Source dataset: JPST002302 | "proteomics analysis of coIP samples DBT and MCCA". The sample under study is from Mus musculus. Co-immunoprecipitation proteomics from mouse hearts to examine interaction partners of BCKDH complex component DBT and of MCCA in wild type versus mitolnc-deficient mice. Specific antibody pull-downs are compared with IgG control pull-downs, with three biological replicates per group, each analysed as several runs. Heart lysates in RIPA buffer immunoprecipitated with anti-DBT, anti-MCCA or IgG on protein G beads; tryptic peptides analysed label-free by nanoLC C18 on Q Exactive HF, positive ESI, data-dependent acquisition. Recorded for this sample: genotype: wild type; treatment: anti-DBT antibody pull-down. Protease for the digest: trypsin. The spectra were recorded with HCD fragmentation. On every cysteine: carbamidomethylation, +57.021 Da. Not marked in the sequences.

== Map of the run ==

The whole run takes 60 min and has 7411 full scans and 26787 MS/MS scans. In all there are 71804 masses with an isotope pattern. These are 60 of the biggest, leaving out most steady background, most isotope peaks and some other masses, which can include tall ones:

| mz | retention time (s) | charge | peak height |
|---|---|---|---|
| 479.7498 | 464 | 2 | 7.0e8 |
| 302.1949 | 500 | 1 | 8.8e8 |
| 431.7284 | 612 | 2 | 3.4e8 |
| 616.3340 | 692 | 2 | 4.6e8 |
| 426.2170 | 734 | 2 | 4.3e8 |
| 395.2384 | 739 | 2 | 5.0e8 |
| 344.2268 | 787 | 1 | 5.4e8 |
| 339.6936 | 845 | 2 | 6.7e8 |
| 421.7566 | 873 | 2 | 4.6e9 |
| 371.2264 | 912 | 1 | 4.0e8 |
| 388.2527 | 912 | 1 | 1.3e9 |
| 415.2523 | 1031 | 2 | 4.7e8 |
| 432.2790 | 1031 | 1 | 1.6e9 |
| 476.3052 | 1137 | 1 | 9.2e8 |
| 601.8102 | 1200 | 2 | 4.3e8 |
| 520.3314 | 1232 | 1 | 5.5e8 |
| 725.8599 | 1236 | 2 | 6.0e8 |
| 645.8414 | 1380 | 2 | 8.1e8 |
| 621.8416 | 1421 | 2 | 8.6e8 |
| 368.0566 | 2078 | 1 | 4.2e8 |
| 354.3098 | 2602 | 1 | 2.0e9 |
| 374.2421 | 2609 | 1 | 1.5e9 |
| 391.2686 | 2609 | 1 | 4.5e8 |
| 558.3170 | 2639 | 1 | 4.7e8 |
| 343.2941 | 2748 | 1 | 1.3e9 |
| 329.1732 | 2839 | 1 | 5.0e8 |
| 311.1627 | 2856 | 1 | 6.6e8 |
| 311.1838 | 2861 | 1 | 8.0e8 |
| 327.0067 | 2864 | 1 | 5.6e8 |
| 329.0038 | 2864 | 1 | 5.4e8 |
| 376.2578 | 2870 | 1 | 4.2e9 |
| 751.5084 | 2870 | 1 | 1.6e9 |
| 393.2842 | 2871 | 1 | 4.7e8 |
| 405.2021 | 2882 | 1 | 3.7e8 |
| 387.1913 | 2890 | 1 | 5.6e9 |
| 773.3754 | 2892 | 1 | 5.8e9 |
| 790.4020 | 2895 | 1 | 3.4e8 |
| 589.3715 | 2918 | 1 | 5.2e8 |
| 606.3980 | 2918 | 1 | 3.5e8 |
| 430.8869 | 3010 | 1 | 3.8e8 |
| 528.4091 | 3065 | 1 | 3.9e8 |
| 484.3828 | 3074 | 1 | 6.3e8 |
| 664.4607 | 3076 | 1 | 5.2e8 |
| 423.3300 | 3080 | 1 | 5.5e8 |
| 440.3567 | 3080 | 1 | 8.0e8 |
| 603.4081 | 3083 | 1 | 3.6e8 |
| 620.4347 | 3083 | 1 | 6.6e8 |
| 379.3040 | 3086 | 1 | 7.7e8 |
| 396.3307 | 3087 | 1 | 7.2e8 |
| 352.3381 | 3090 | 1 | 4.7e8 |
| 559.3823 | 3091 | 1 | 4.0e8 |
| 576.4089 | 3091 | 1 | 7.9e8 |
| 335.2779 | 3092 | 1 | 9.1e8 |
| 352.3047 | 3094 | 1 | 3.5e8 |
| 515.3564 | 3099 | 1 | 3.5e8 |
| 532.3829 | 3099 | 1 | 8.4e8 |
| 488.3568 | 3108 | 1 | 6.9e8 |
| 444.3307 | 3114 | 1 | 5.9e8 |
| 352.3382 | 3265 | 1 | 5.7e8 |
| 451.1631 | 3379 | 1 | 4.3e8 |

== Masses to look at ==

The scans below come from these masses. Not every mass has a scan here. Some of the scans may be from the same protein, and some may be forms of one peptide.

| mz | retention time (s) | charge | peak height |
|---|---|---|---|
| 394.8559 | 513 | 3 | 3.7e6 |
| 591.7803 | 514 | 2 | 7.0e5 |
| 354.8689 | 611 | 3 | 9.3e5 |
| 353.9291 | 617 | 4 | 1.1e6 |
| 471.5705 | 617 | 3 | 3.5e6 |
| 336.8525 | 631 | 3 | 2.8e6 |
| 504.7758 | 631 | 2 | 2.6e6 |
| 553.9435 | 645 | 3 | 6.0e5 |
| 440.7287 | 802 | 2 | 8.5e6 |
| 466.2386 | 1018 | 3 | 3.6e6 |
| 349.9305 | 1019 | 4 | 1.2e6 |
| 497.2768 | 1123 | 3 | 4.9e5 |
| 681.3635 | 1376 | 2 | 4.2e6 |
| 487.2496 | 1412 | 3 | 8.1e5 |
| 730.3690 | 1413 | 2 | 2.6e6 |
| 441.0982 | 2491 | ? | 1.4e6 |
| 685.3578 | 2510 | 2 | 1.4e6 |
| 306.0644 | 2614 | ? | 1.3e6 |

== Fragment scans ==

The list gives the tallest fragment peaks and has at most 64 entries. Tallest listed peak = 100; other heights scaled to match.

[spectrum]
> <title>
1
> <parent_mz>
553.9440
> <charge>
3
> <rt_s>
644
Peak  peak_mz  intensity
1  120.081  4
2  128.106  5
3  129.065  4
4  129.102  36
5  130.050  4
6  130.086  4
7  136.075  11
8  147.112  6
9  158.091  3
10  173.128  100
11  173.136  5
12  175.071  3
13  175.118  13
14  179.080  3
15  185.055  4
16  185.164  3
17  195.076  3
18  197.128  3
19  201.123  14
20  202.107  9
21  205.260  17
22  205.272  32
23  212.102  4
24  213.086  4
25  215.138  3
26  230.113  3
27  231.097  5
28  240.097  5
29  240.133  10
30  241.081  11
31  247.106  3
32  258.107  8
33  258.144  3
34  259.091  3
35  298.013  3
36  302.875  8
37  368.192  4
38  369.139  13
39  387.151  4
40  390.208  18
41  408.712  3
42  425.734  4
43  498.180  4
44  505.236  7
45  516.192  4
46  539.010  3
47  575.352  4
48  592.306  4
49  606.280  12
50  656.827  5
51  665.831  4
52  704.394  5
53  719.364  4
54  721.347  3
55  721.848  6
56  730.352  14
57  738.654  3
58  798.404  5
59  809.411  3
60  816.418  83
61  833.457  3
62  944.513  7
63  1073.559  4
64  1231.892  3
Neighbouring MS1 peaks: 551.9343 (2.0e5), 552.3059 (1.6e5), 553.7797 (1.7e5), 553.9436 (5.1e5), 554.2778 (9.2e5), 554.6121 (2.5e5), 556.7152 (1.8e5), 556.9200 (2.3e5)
Marked peaks: 175.118 is y1 +R, 390.208 is y3 +SQ, 505.236 is y4 +D, 606.280 is y5 +T, 719.364 is y6 +L, 816.418 is y7 +P, 408.712 is y7++, 944.513 is y8 +K, 1073.559 is y9 +Q(+0.98), 665.831 is y11++ +EQ, 730.352 is y12++ +E, 201.123 is b2 +SI, 158.091 is y1-NH3, 798.404 is y7-H2O, 592.306 is y10-H2O++, 656.827 is y11-H2O++, 721.347 is y12-H2O++, 173.128 is a2, 197.128 is internal LT-H2O, 215.138 is internal LT, 230.113 is internal EQ-CO, 231.097 is internal EE-CO, 240.097 is internal EQ-H2O, 241.081 is internal EE-H2O, 258.107 is internal EQ, 258.144 is internal Q(+0.98)K, 259.091 is internal EE, 369.139 is internal EEQ-H2O, 387.151 is internal EEQ, 516.192 is internal EEQQ(+0.98), 721.848 is y12-H2O++ isotope
Sequence: SIEEQQ(+0.98)KPLTDSQR
Match probability: 80%
Other possibilities: SIEEQ(+0.98)QKPLTDSQR, 15%

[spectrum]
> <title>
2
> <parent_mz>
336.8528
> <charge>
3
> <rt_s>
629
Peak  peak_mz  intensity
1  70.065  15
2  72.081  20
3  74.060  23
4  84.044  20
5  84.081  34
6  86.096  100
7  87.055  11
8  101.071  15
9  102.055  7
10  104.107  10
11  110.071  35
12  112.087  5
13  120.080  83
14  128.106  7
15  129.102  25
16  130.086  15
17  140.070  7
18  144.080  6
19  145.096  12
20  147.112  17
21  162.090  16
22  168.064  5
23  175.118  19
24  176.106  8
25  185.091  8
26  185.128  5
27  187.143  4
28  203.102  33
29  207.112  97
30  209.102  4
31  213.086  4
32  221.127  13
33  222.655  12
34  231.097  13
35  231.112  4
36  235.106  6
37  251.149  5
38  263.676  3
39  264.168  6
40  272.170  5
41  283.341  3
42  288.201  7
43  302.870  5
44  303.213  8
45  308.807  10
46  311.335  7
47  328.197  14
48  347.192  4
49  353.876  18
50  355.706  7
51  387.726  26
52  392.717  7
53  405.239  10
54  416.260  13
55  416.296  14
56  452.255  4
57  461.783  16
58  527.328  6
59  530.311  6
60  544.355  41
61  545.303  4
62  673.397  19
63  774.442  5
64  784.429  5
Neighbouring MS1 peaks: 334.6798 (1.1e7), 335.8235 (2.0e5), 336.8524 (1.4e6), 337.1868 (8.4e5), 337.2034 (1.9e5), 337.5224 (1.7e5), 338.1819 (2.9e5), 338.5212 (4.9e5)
Marked peaks: 147.112 is y1 +K, 74.060 is y1++, 303.213 is y2 +R, 416.296 is y3 +L, 544.355 is y4 +Q, 673.397 is y5 +E, 774.442 is y6 +T, 387.726 is y6++, 235.106 is b2 +SF, 129.102 is y1-H2O, 130.086 is y1-NH3, 527.328 is y4-NH3, 264.168 is y4-NH3++, 328.197 is y5-H2O++, 452.255 is y7-H2O++, 207.112 is a2, 203.102 is internal TE-CO, 213.086 is internal TE-H2O, 231.097 is internal TE, 84.044 is immonium E-H2O, 84.081 is immonium K-NH3, 86.096 is immonium L/I, 101.071 is immonium Q, 102.055 is immonium E, 112.087 is immonium R-NH3, 120.080 is immonium F
Sequence: SFTEQLRK
Match probability: 99%

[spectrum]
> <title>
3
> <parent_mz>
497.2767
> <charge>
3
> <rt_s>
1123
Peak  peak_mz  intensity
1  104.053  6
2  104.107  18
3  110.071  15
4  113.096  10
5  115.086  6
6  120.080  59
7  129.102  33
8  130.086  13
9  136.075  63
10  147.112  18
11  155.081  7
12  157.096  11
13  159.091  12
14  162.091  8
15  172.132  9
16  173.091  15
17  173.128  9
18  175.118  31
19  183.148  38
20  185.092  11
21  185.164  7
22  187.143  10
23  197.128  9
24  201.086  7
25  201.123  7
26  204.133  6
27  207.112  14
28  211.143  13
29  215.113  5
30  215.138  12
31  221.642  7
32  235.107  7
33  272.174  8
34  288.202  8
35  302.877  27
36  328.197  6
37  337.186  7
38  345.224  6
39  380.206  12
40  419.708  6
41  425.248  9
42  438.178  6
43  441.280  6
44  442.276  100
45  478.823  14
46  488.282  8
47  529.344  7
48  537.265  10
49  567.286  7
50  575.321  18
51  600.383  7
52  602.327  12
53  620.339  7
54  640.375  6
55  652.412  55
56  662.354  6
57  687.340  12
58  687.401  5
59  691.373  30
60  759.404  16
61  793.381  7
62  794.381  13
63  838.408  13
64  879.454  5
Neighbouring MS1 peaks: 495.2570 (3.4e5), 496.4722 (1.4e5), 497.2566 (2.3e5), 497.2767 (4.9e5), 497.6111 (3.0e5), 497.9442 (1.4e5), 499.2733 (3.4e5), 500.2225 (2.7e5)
Marked peaks: 175.118 is y1 +R, 345.224 is y3 +IG, 442.276 is y4 +P, 221.642 is y4++, 652.412 is y6 +PL, 620.339 is b5, 691.373 is b6 +A, 838.408 is b7 +M(+15.99), 419.708 is b7++, 215.113 is y2-NH3, 328.197 is y3-NH3, 425.248 is y4-NH3, 602.327 is b5-H2O, 337.186 is b6-H2O++, 104.053 is immonium M, 136.075 is immonium Y
Sequence: KNLYTAM(+15.99)PLPIGR
Match probability: 99%

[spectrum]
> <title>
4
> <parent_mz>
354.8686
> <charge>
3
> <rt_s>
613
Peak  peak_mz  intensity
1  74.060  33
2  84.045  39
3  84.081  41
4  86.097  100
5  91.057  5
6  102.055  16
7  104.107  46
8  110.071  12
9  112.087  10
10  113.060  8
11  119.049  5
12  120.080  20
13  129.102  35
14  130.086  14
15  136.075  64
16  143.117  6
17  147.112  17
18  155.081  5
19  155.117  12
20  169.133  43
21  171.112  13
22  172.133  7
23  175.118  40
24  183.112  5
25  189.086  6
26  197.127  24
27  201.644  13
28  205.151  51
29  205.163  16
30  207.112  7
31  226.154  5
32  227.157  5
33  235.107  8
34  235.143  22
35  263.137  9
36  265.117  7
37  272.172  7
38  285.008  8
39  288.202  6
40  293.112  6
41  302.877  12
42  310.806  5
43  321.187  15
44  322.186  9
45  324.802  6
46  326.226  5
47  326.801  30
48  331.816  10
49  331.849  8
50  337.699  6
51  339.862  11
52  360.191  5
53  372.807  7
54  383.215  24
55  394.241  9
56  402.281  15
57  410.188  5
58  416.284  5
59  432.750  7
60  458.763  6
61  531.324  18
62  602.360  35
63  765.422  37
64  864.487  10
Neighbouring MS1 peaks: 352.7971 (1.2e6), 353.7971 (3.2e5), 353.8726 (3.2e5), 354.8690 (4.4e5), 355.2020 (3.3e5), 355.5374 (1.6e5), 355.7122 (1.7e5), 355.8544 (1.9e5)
Marked peaks: 175.118 is y1 +R, 402.281 is y3 +VK, 201.644 is y3++, 531.324 is y4 +E, 602.360 is y5 +A, 765.422 is y6 +Y, 383.215 is y6++, 864.487 is y7 +V, 432.750 is y7++, 321.187 is y8+++ +P, 74.060 is a1, 171.112 is a2, 360.191 is internal PVY, 84.045 is immonium E-H2O, 84.081 is immonium K-NH3, 102.055 is immonium E, 112.087 is immonium R-NH3, 136.075 is immonium Y
Sequence: TPVYAEVKR
Match probability: 99%

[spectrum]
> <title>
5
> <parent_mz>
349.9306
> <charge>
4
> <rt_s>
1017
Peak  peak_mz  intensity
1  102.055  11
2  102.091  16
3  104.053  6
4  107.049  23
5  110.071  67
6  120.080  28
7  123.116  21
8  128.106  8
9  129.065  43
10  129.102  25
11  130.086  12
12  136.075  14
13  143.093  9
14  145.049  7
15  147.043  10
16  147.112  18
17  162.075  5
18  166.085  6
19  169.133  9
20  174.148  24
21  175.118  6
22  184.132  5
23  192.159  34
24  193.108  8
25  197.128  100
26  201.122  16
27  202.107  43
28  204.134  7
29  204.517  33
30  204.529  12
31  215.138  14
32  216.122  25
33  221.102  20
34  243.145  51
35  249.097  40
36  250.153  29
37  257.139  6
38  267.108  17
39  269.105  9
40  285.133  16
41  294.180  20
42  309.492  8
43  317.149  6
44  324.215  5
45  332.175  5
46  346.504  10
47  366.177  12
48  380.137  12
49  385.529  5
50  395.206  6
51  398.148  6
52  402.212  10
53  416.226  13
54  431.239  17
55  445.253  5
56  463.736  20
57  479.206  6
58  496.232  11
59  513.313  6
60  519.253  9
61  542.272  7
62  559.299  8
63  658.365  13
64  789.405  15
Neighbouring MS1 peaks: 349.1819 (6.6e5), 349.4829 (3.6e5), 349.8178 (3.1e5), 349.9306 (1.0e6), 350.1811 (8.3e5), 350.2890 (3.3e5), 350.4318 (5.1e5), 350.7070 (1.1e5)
Marked peaks: 147.112 is y1 +K, 294.180 is y2 +F, 431.239 is y3 +H, 216.122 is y3++, 559.299 is y4 +Q, 658.365 is y5 +V, 789.405 is y6 +M, 395.206 is y6++, 463.736 is y7++ +H, 309.492 is y7+++, 385.529 is y9+++ +VE, 129.102 is y1-H2O, 130.086 is y1-NH3, 542.272 is y4-NH3, 519.253 is y8-H2O++, 102.055 is a1, 215.138 is a2, 366.177 is internal VEH, 380.137 is internal EHM-H2O, 398.148 is internal EHM, 496.232 is internal HMVQ, 104.053 is immonium M, 110.071 is immonium H, 120.080 is immonium F
Sequence: EIVEHMVQHFK
Match probability: 99%

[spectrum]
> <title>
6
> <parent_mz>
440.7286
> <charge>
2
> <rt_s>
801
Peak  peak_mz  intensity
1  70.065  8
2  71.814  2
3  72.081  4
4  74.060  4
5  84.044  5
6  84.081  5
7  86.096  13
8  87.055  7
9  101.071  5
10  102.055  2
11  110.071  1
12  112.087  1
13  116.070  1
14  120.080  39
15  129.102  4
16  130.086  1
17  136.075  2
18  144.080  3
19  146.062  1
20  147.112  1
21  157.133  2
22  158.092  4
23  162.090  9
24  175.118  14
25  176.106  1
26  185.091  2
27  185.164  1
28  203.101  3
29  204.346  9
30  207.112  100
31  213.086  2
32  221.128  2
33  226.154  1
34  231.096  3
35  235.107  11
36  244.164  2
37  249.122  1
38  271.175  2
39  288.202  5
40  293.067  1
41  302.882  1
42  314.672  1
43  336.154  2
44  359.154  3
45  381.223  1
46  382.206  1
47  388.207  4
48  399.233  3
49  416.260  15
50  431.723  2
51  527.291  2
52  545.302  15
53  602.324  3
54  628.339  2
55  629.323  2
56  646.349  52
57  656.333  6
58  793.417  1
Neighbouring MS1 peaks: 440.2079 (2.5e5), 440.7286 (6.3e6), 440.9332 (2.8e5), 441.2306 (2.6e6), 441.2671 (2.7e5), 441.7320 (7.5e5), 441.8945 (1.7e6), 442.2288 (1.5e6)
Against scan 2, this peptide measures about 128.09 Da lighter. Shared peaks include scan 2's b2. Shifted by that mass: scan 2's y2 to 175.118 (y1 here), y3 to 288.202 (y2 here), y4 to 416.260 (y3 here), y5 to 545.302 (y4 here), y6 to 646.349 (y5 here).
Marked peaks: 175.118 is y1 +R, 288.202 is y2 +L, 416.260 is y3 +Q, 545.302 is y4 +E, 646.349 is y5 +T, 793.417 is y6 +F, 235.107 is b2 +SF, 336.154 is b3 +T, 158.092 is y1-NH3, 271.175 is y2-NH3, 399.233 is y3-NH3, 527.291 is y4-H2O, 628.339 is y5-H2O, 629.323 is y5-NH3, 314.672 is y5-H2O++, 388.207 is y6-H2O++, 207.112 is a2, 431.723 is p-H2O++, 203.101 is internal TE-CO, 213.086 is internal TE-H2O, 221.128 is internal FT-CO, 231.096 is internal TE, 249.122 is internal FT, 359.154 is internal TEQ, 74.060 is immonium T, 84.044 is immonium E-H2O, 86.096 is immonium L/I, 101.071 is immonium Q, 102.055 is immonium E, 112.087 is immonium R-NH3, 120.080 is immonium F
Sequence: SFTEQLR
Match probability: 99%

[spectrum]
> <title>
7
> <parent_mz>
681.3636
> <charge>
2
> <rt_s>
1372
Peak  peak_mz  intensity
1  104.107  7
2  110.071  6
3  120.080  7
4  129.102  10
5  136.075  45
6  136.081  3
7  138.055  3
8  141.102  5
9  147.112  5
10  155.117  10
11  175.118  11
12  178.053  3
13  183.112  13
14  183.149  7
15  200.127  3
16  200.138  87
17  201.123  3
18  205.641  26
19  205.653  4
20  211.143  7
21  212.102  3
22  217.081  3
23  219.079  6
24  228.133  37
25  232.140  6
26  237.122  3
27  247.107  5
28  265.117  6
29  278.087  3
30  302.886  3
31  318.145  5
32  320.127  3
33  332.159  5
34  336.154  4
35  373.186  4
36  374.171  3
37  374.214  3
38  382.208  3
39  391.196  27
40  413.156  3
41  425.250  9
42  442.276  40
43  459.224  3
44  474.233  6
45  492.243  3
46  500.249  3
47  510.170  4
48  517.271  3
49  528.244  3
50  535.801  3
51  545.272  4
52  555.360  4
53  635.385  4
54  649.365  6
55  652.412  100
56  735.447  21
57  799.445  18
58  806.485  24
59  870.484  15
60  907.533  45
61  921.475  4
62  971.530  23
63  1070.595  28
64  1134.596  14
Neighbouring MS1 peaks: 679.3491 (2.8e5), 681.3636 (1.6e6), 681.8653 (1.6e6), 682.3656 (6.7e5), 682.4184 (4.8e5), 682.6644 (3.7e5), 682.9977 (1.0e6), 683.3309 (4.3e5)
Against scan 3, the neutral mass is about 128.10 Da lighter. Shared peaks include that scan's y1, y4 and y6. Moved by the same mass: scan 3's b5 to 492.243 (b4 here).
Marked peaks: 175.118 is y1 +R, 232.140 is y2 +G, 442.276 is y4 +PI, 555.360 is y5 +L, 652.412 is y6 +P, 799.445 is y7 +M(+15.99), 870.484 is y8 +A, 971.530 is y9 +T, 1134.596 is y10 +Y, 228.133 is b2 +NL, 391.196 is b3 +Y, 492.243 is b4 +T, 425.250 is y4-NH3, 635.385 is y6-NH3, 735.447 is y7-CH4SO, 806.485 is y8-CH4SO, 907.533 is y9-CH4SO, 1070.595 is y10-CH4SO, 373.186 is b3-H2O, 374.171 is b3-NH3, 474.233 is b4-H2O, 545.272 is b5-H2O, 200.138 is a2, 649.365 is p-CH4SO++, 183.149 is internal PL-CO, 211.143 is internal PL, 219.079 is internal AM(+15.99), 237.122 is internal YT-CO, 247.107 is internal YT-H2O, 265.117 is internal YT, 318.145 is internal YTA-H2O, 320.127 is internal TAM(+15.99), 336.154 is internal YTA, 136.075 is immonium Y
Sequence: NLYTAM(+15.99)PLPIGR
Match probability: 99%

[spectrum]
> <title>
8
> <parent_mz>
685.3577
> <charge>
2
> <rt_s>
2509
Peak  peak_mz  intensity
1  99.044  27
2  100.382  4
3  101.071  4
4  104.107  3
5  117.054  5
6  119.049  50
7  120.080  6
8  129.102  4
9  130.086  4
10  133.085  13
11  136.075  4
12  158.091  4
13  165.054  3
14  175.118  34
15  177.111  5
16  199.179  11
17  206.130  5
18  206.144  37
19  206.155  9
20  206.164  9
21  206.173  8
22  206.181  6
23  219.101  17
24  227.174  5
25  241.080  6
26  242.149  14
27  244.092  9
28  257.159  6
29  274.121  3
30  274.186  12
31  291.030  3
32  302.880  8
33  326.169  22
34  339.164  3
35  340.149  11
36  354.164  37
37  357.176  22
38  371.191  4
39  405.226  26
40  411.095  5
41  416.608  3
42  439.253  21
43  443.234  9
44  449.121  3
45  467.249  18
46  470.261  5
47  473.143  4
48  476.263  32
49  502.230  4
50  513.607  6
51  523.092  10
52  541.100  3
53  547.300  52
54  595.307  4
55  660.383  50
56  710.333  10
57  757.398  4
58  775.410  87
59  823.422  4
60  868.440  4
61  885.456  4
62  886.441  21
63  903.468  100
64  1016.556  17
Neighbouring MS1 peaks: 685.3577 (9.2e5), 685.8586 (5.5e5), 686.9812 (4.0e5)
Marked peaks: 175.118 is y1 +R, 274.186 is y2 +V, 405.226 is y3 +M, 476.263 is y4 +A, 547.300 is y5 +A, 660.383 is y6 +L, 775.410 is y7 +D, 903.468 is y8 +Q, 1016.556 is y9 +I, 241.080 is b2 +(-17.03)-QE, 354.164 is b3 +I, 467.249 is b4 +I, 595.307 is b5 +Q, 710.333 is b6 +D, 823.422 is b7 +L, 158.091 is y1-NH3, 257.159 is y2-NH3, 757.398 is y7-H2O, 885.456 is y8-H2O, 886.441 is y8-NH3, 443.234 is y8-H2O++, 326.169 is a3, 439.253 is a4, 199.179 is internal II-CO, 227.174 is internal II, 242.149 is internal IQ, 244.092 is internal QD, 274.121 is internal AAM, 357.176 is internal IQD, 371.191 is internal DLAA, 470.261 is internal IIQD, 101.071 is immonium Q
Sequence: (-17.03)-QEIIQDLAAMVR
Match probability: 99%

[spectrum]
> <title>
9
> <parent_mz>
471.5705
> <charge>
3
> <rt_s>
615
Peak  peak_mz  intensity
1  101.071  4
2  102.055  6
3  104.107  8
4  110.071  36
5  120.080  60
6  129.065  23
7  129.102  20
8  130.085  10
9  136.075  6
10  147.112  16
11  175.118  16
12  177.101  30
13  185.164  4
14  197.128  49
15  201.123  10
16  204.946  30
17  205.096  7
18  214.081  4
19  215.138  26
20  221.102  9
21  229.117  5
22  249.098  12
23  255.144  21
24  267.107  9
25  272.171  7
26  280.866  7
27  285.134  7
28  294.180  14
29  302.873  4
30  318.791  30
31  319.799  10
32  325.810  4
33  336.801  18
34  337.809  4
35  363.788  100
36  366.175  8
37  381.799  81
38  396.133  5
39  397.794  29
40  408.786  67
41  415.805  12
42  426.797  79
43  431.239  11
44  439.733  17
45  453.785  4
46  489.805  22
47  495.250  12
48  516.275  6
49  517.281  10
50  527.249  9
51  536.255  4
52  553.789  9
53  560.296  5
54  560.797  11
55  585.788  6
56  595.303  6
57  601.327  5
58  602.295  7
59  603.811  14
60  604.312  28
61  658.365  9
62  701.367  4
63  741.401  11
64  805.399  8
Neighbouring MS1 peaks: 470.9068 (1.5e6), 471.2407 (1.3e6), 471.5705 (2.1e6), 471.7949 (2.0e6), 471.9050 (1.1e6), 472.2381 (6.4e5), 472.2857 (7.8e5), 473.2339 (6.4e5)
Relative to scan 5, the neutral mass is about 16.00 Da heavier. Shared peaks include scan 5's y1, y2, y3 and y5. Moved by the same mass: scan 5's y6 to 805.399.
Marked peaks: 147.112 is y1 +K, 294.180 is y2 +F, 431.239 is y3 +H, 658.365 is y5 +VQ, 805.399 is y6 +M(+15.99), 536.255 is y8++ +EH, 585.788 is y9++ +V, 129.102 is y1-H2O, 130.085 is y1-NH3, 741.401 is y6-CH4SO, 527.249 is y8-H2O++, 553.789 is y9-CH4SO++, 102.055 is a1, 215.138 is a2, 101.071 is immonium Q, 110.071 is immonium H, 120.080 is immonium F
Sequence: EIVEHM(+15.99)VQHFK
Match probability: 99%

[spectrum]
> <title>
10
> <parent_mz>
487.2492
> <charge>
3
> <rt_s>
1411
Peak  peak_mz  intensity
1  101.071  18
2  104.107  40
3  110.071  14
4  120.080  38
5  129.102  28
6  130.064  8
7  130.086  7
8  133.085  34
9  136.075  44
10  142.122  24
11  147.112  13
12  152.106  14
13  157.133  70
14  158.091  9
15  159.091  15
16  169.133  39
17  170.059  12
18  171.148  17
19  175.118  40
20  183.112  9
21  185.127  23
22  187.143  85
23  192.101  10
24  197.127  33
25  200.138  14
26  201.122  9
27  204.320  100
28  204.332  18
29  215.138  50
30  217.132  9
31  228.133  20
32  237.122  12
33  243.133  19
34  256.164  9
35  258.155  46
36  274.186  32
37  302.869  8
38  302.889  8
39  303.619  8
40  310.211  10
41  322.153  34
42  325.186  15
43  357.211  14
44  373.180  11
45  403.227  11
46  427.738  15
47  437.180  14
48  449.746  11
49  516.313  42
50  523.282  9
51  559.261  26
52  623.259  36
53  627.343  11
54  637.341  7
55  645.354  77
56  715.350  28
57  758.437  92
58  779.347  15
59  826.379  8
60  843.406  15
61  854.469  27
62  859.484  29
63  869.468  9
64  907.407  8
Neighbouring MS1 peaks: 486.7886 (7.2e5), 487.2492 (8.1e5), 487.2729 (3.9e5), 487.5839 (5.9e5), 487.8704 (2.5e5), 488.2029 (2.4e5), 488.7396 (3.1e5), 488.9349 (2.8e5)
Marked peaks: 175.118 is y1 +R, 322.153 is y2 +M(+15.99), 437.180 is y3 +D, 623.259 is y4 +W, 779.347 is y6 +GV, 907.407 is y7 +Q, 185.127 is b2 +AI, 256.164 is b3 +A, 357.211 is b4 +T, 158.091 is y1-NH3, 258.155 is y2-CH4SO, 373.180 is y3-CH4SO, 559.261 is y4-CH4SO, 303.619 is y4-NH3++, 715.350 is y6-CH4SO, 843.406 is y7-CH4SO, 157.133 is a2, 101.071 is immonium Q, 159.091 is immonium W
Sequence: AIATPVQGVWDM(+15.99)R
Match probability: 99%

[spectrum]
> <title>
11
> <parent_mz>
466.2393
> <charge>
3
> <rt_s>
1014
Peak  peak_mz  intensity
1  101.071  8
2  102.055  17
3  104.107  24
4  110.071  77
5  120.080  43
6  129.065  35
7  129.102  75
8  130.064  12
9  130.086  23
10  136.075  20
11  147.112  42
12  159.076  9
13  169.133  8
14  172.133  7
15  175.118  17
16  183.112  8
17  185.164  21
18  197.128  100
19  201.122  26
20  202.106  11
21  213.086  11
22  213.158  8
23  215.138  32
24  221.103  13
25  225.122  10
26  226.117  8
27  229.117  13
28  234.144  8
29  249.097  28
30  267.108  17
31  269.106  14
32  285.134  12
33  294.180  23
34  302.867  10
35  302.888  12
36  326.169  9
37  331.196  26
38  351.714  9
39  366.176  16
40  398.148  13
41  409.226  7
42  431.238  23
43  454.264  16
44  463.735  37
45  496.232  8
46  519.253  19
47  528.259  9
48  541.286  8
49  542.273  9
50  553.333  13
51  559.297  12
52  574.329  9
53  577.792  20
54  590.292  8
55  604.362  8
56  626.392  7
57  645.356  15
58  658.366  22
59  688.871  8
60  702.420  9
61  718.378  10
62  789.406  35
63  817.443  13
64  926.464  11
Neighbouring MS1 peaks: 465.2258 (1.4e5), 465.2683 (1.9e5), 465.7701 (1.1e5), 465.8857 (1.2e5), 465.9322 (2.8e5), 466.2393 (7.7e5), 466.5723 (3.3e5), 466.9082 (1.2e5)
Same neutral mass as scan 5, in a different charge state and at about the same time. The peaks in common include scan 5's y1, y2, y3, y4, y5, y6 and y7++.
Marked peaks: 147.112 is y1 +K, 294.180 is y2 +F, 431.238 is y3 +H, 559.297 is y4 +Q, 658.366 is y5 +V, 789.406 is y6 +M, 926.464 is y7 +H, 463.735 is y7++, 528.259 is y8++ +E, 577.792 is y9++ +V, 129.102 is y1-H2O, 130.086 is y1-NH3, 541.286 is y4-H2O, 542.273 is y4-NH3, 519.253 is y8-H2O++, 225.122 is b2-H2O, 590.292 is b5-H2O, 102.055 is a1, 215.138 is a2, 366.176 is internal VEH, 398.148 is internal EHM, 496.232 is internal HMVQ, 101.071 is immonium Q, 110.071 is immonium H, 120.080 is immonium F
Sequence: EIVEHMVQHFK
Match probability: 99%

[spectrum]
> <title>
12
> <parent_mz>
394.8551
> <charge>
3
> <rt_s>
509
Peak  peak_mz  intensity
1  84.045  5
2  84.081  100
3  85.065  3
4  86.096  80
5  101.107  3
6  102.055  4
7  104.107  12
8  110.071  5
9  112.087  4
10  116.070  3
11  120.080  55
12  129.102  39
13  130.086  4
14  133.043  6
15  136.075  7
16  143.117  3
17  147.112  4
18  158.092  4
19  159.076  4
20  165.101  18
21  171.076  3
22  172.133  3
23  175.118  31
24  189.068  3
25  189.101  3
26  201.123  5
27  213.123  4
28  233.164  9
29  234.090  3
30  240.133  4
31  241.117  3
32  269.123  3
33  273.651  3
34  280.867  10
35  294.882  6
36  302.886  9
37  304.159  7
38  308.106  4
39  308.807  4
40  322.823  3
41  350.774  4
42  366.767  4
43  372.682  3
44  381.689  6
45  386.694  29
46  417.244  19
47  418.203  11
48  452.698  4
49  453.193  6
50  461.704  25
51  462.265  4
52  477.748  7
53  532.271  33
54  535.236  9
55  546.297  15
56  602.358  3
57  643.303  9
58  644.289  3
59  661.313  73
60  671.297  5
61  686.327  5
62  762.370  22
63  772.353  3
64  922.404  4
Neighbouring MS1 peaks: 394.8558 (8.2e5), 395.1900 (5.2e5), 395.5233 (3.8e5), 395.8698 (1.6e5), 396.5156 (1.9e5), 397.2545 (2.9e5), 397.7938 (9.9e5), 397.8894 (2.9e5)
Marked peaks: 175.118 is y1 +R, 304.159 is y2 +E, 418.203 is y3 +N, 546.297 is y4 +K, 273.651 is y4++, 762.370 is y6 +TD, 381.689 is y6++, 922.404 is y7 +C, 461.704 is y7++, 535.236 is y8++ +F, 158.092 is y1-NH3, 644.289 is y5-NH3, 372.682 is y6-H2O++, 452.698 is y7-H2O++, 453.193 is y7-NH3++, 233.164 is a2, 308.106 is internal FC, 84.045 is immonium E-H2O, 84.081 is immonium K-NH3, 86.096 is immonium L/I, 101.107 is immonium K, 102.055 is immonium E, 112.087 is immonium R-NH3, 120.080 is immonium F, 133.043 is immonium C(cam)
Sequence: LFCTDKNER
Match probability: 99%

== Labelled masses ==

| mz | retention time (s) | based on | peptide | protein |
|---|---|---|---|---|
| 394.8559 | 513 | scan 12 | LFCTDKNER | Ago2 |
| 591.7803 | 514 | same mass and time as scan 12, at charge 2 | LFCTDKNER | Ago2 |
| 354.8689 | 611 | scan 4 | TPVYAEVKR | Ago2 (or a close relative) |
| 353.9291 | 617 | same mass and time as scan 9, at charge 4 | EIVEHM(+15.99)VQHFK | Ago2 |
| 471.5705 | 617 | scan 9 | EIVEHM(+15.99)VQHFK | Ago2 |
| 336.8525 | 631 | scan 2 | SFTEQLRK | Ago2 |
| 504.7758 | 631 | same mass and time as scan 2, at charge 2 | SFTEQLRK | Ago2 |
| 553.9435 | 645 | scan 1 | SIEEQQ(+0.98)KPLTDSQR (site uncertain) | Ago2 |
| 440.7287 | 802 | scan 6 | SFTEQLR | Ago2 |
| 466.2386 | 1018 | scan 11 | EIVEHMVQHFK | Ago2 |
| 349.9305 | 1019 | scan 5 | EIVEHMVQHFK | Ago2 |
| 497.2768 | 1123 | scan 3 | KNLYTAM(+15.99)PLPIGR | Ago2 |
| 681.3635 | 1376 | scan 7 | NLYTAM(+15.99)PLPIGR | Ago2 |
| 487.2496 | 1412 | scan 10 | AIATPVQGVWDM(+15.99)R | Ago2 |
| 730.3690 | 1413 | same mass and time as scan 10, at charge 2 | AIATPVQGVWDM(+15.99)R | Ago2 |
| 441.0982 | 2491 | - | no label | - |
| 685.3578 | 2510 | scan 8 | (-17.03)-QEIIQDLAAMVR | Ago2 |
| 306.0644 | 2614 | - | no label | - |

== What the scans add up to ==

- Scans 1, 2, 3, 4, 5, 6, 7, 8, 9, 10, 11 and 12: 10 peptides of Protein argonaute-2 (Ago2, Q8CJG0). These scans cover residues 74-84, 99-111, 243-256, 427-439, 470-477, 527-535, 637-648 and 716-724 of its 860 residues. 1 of the peptides could also come from a close relative.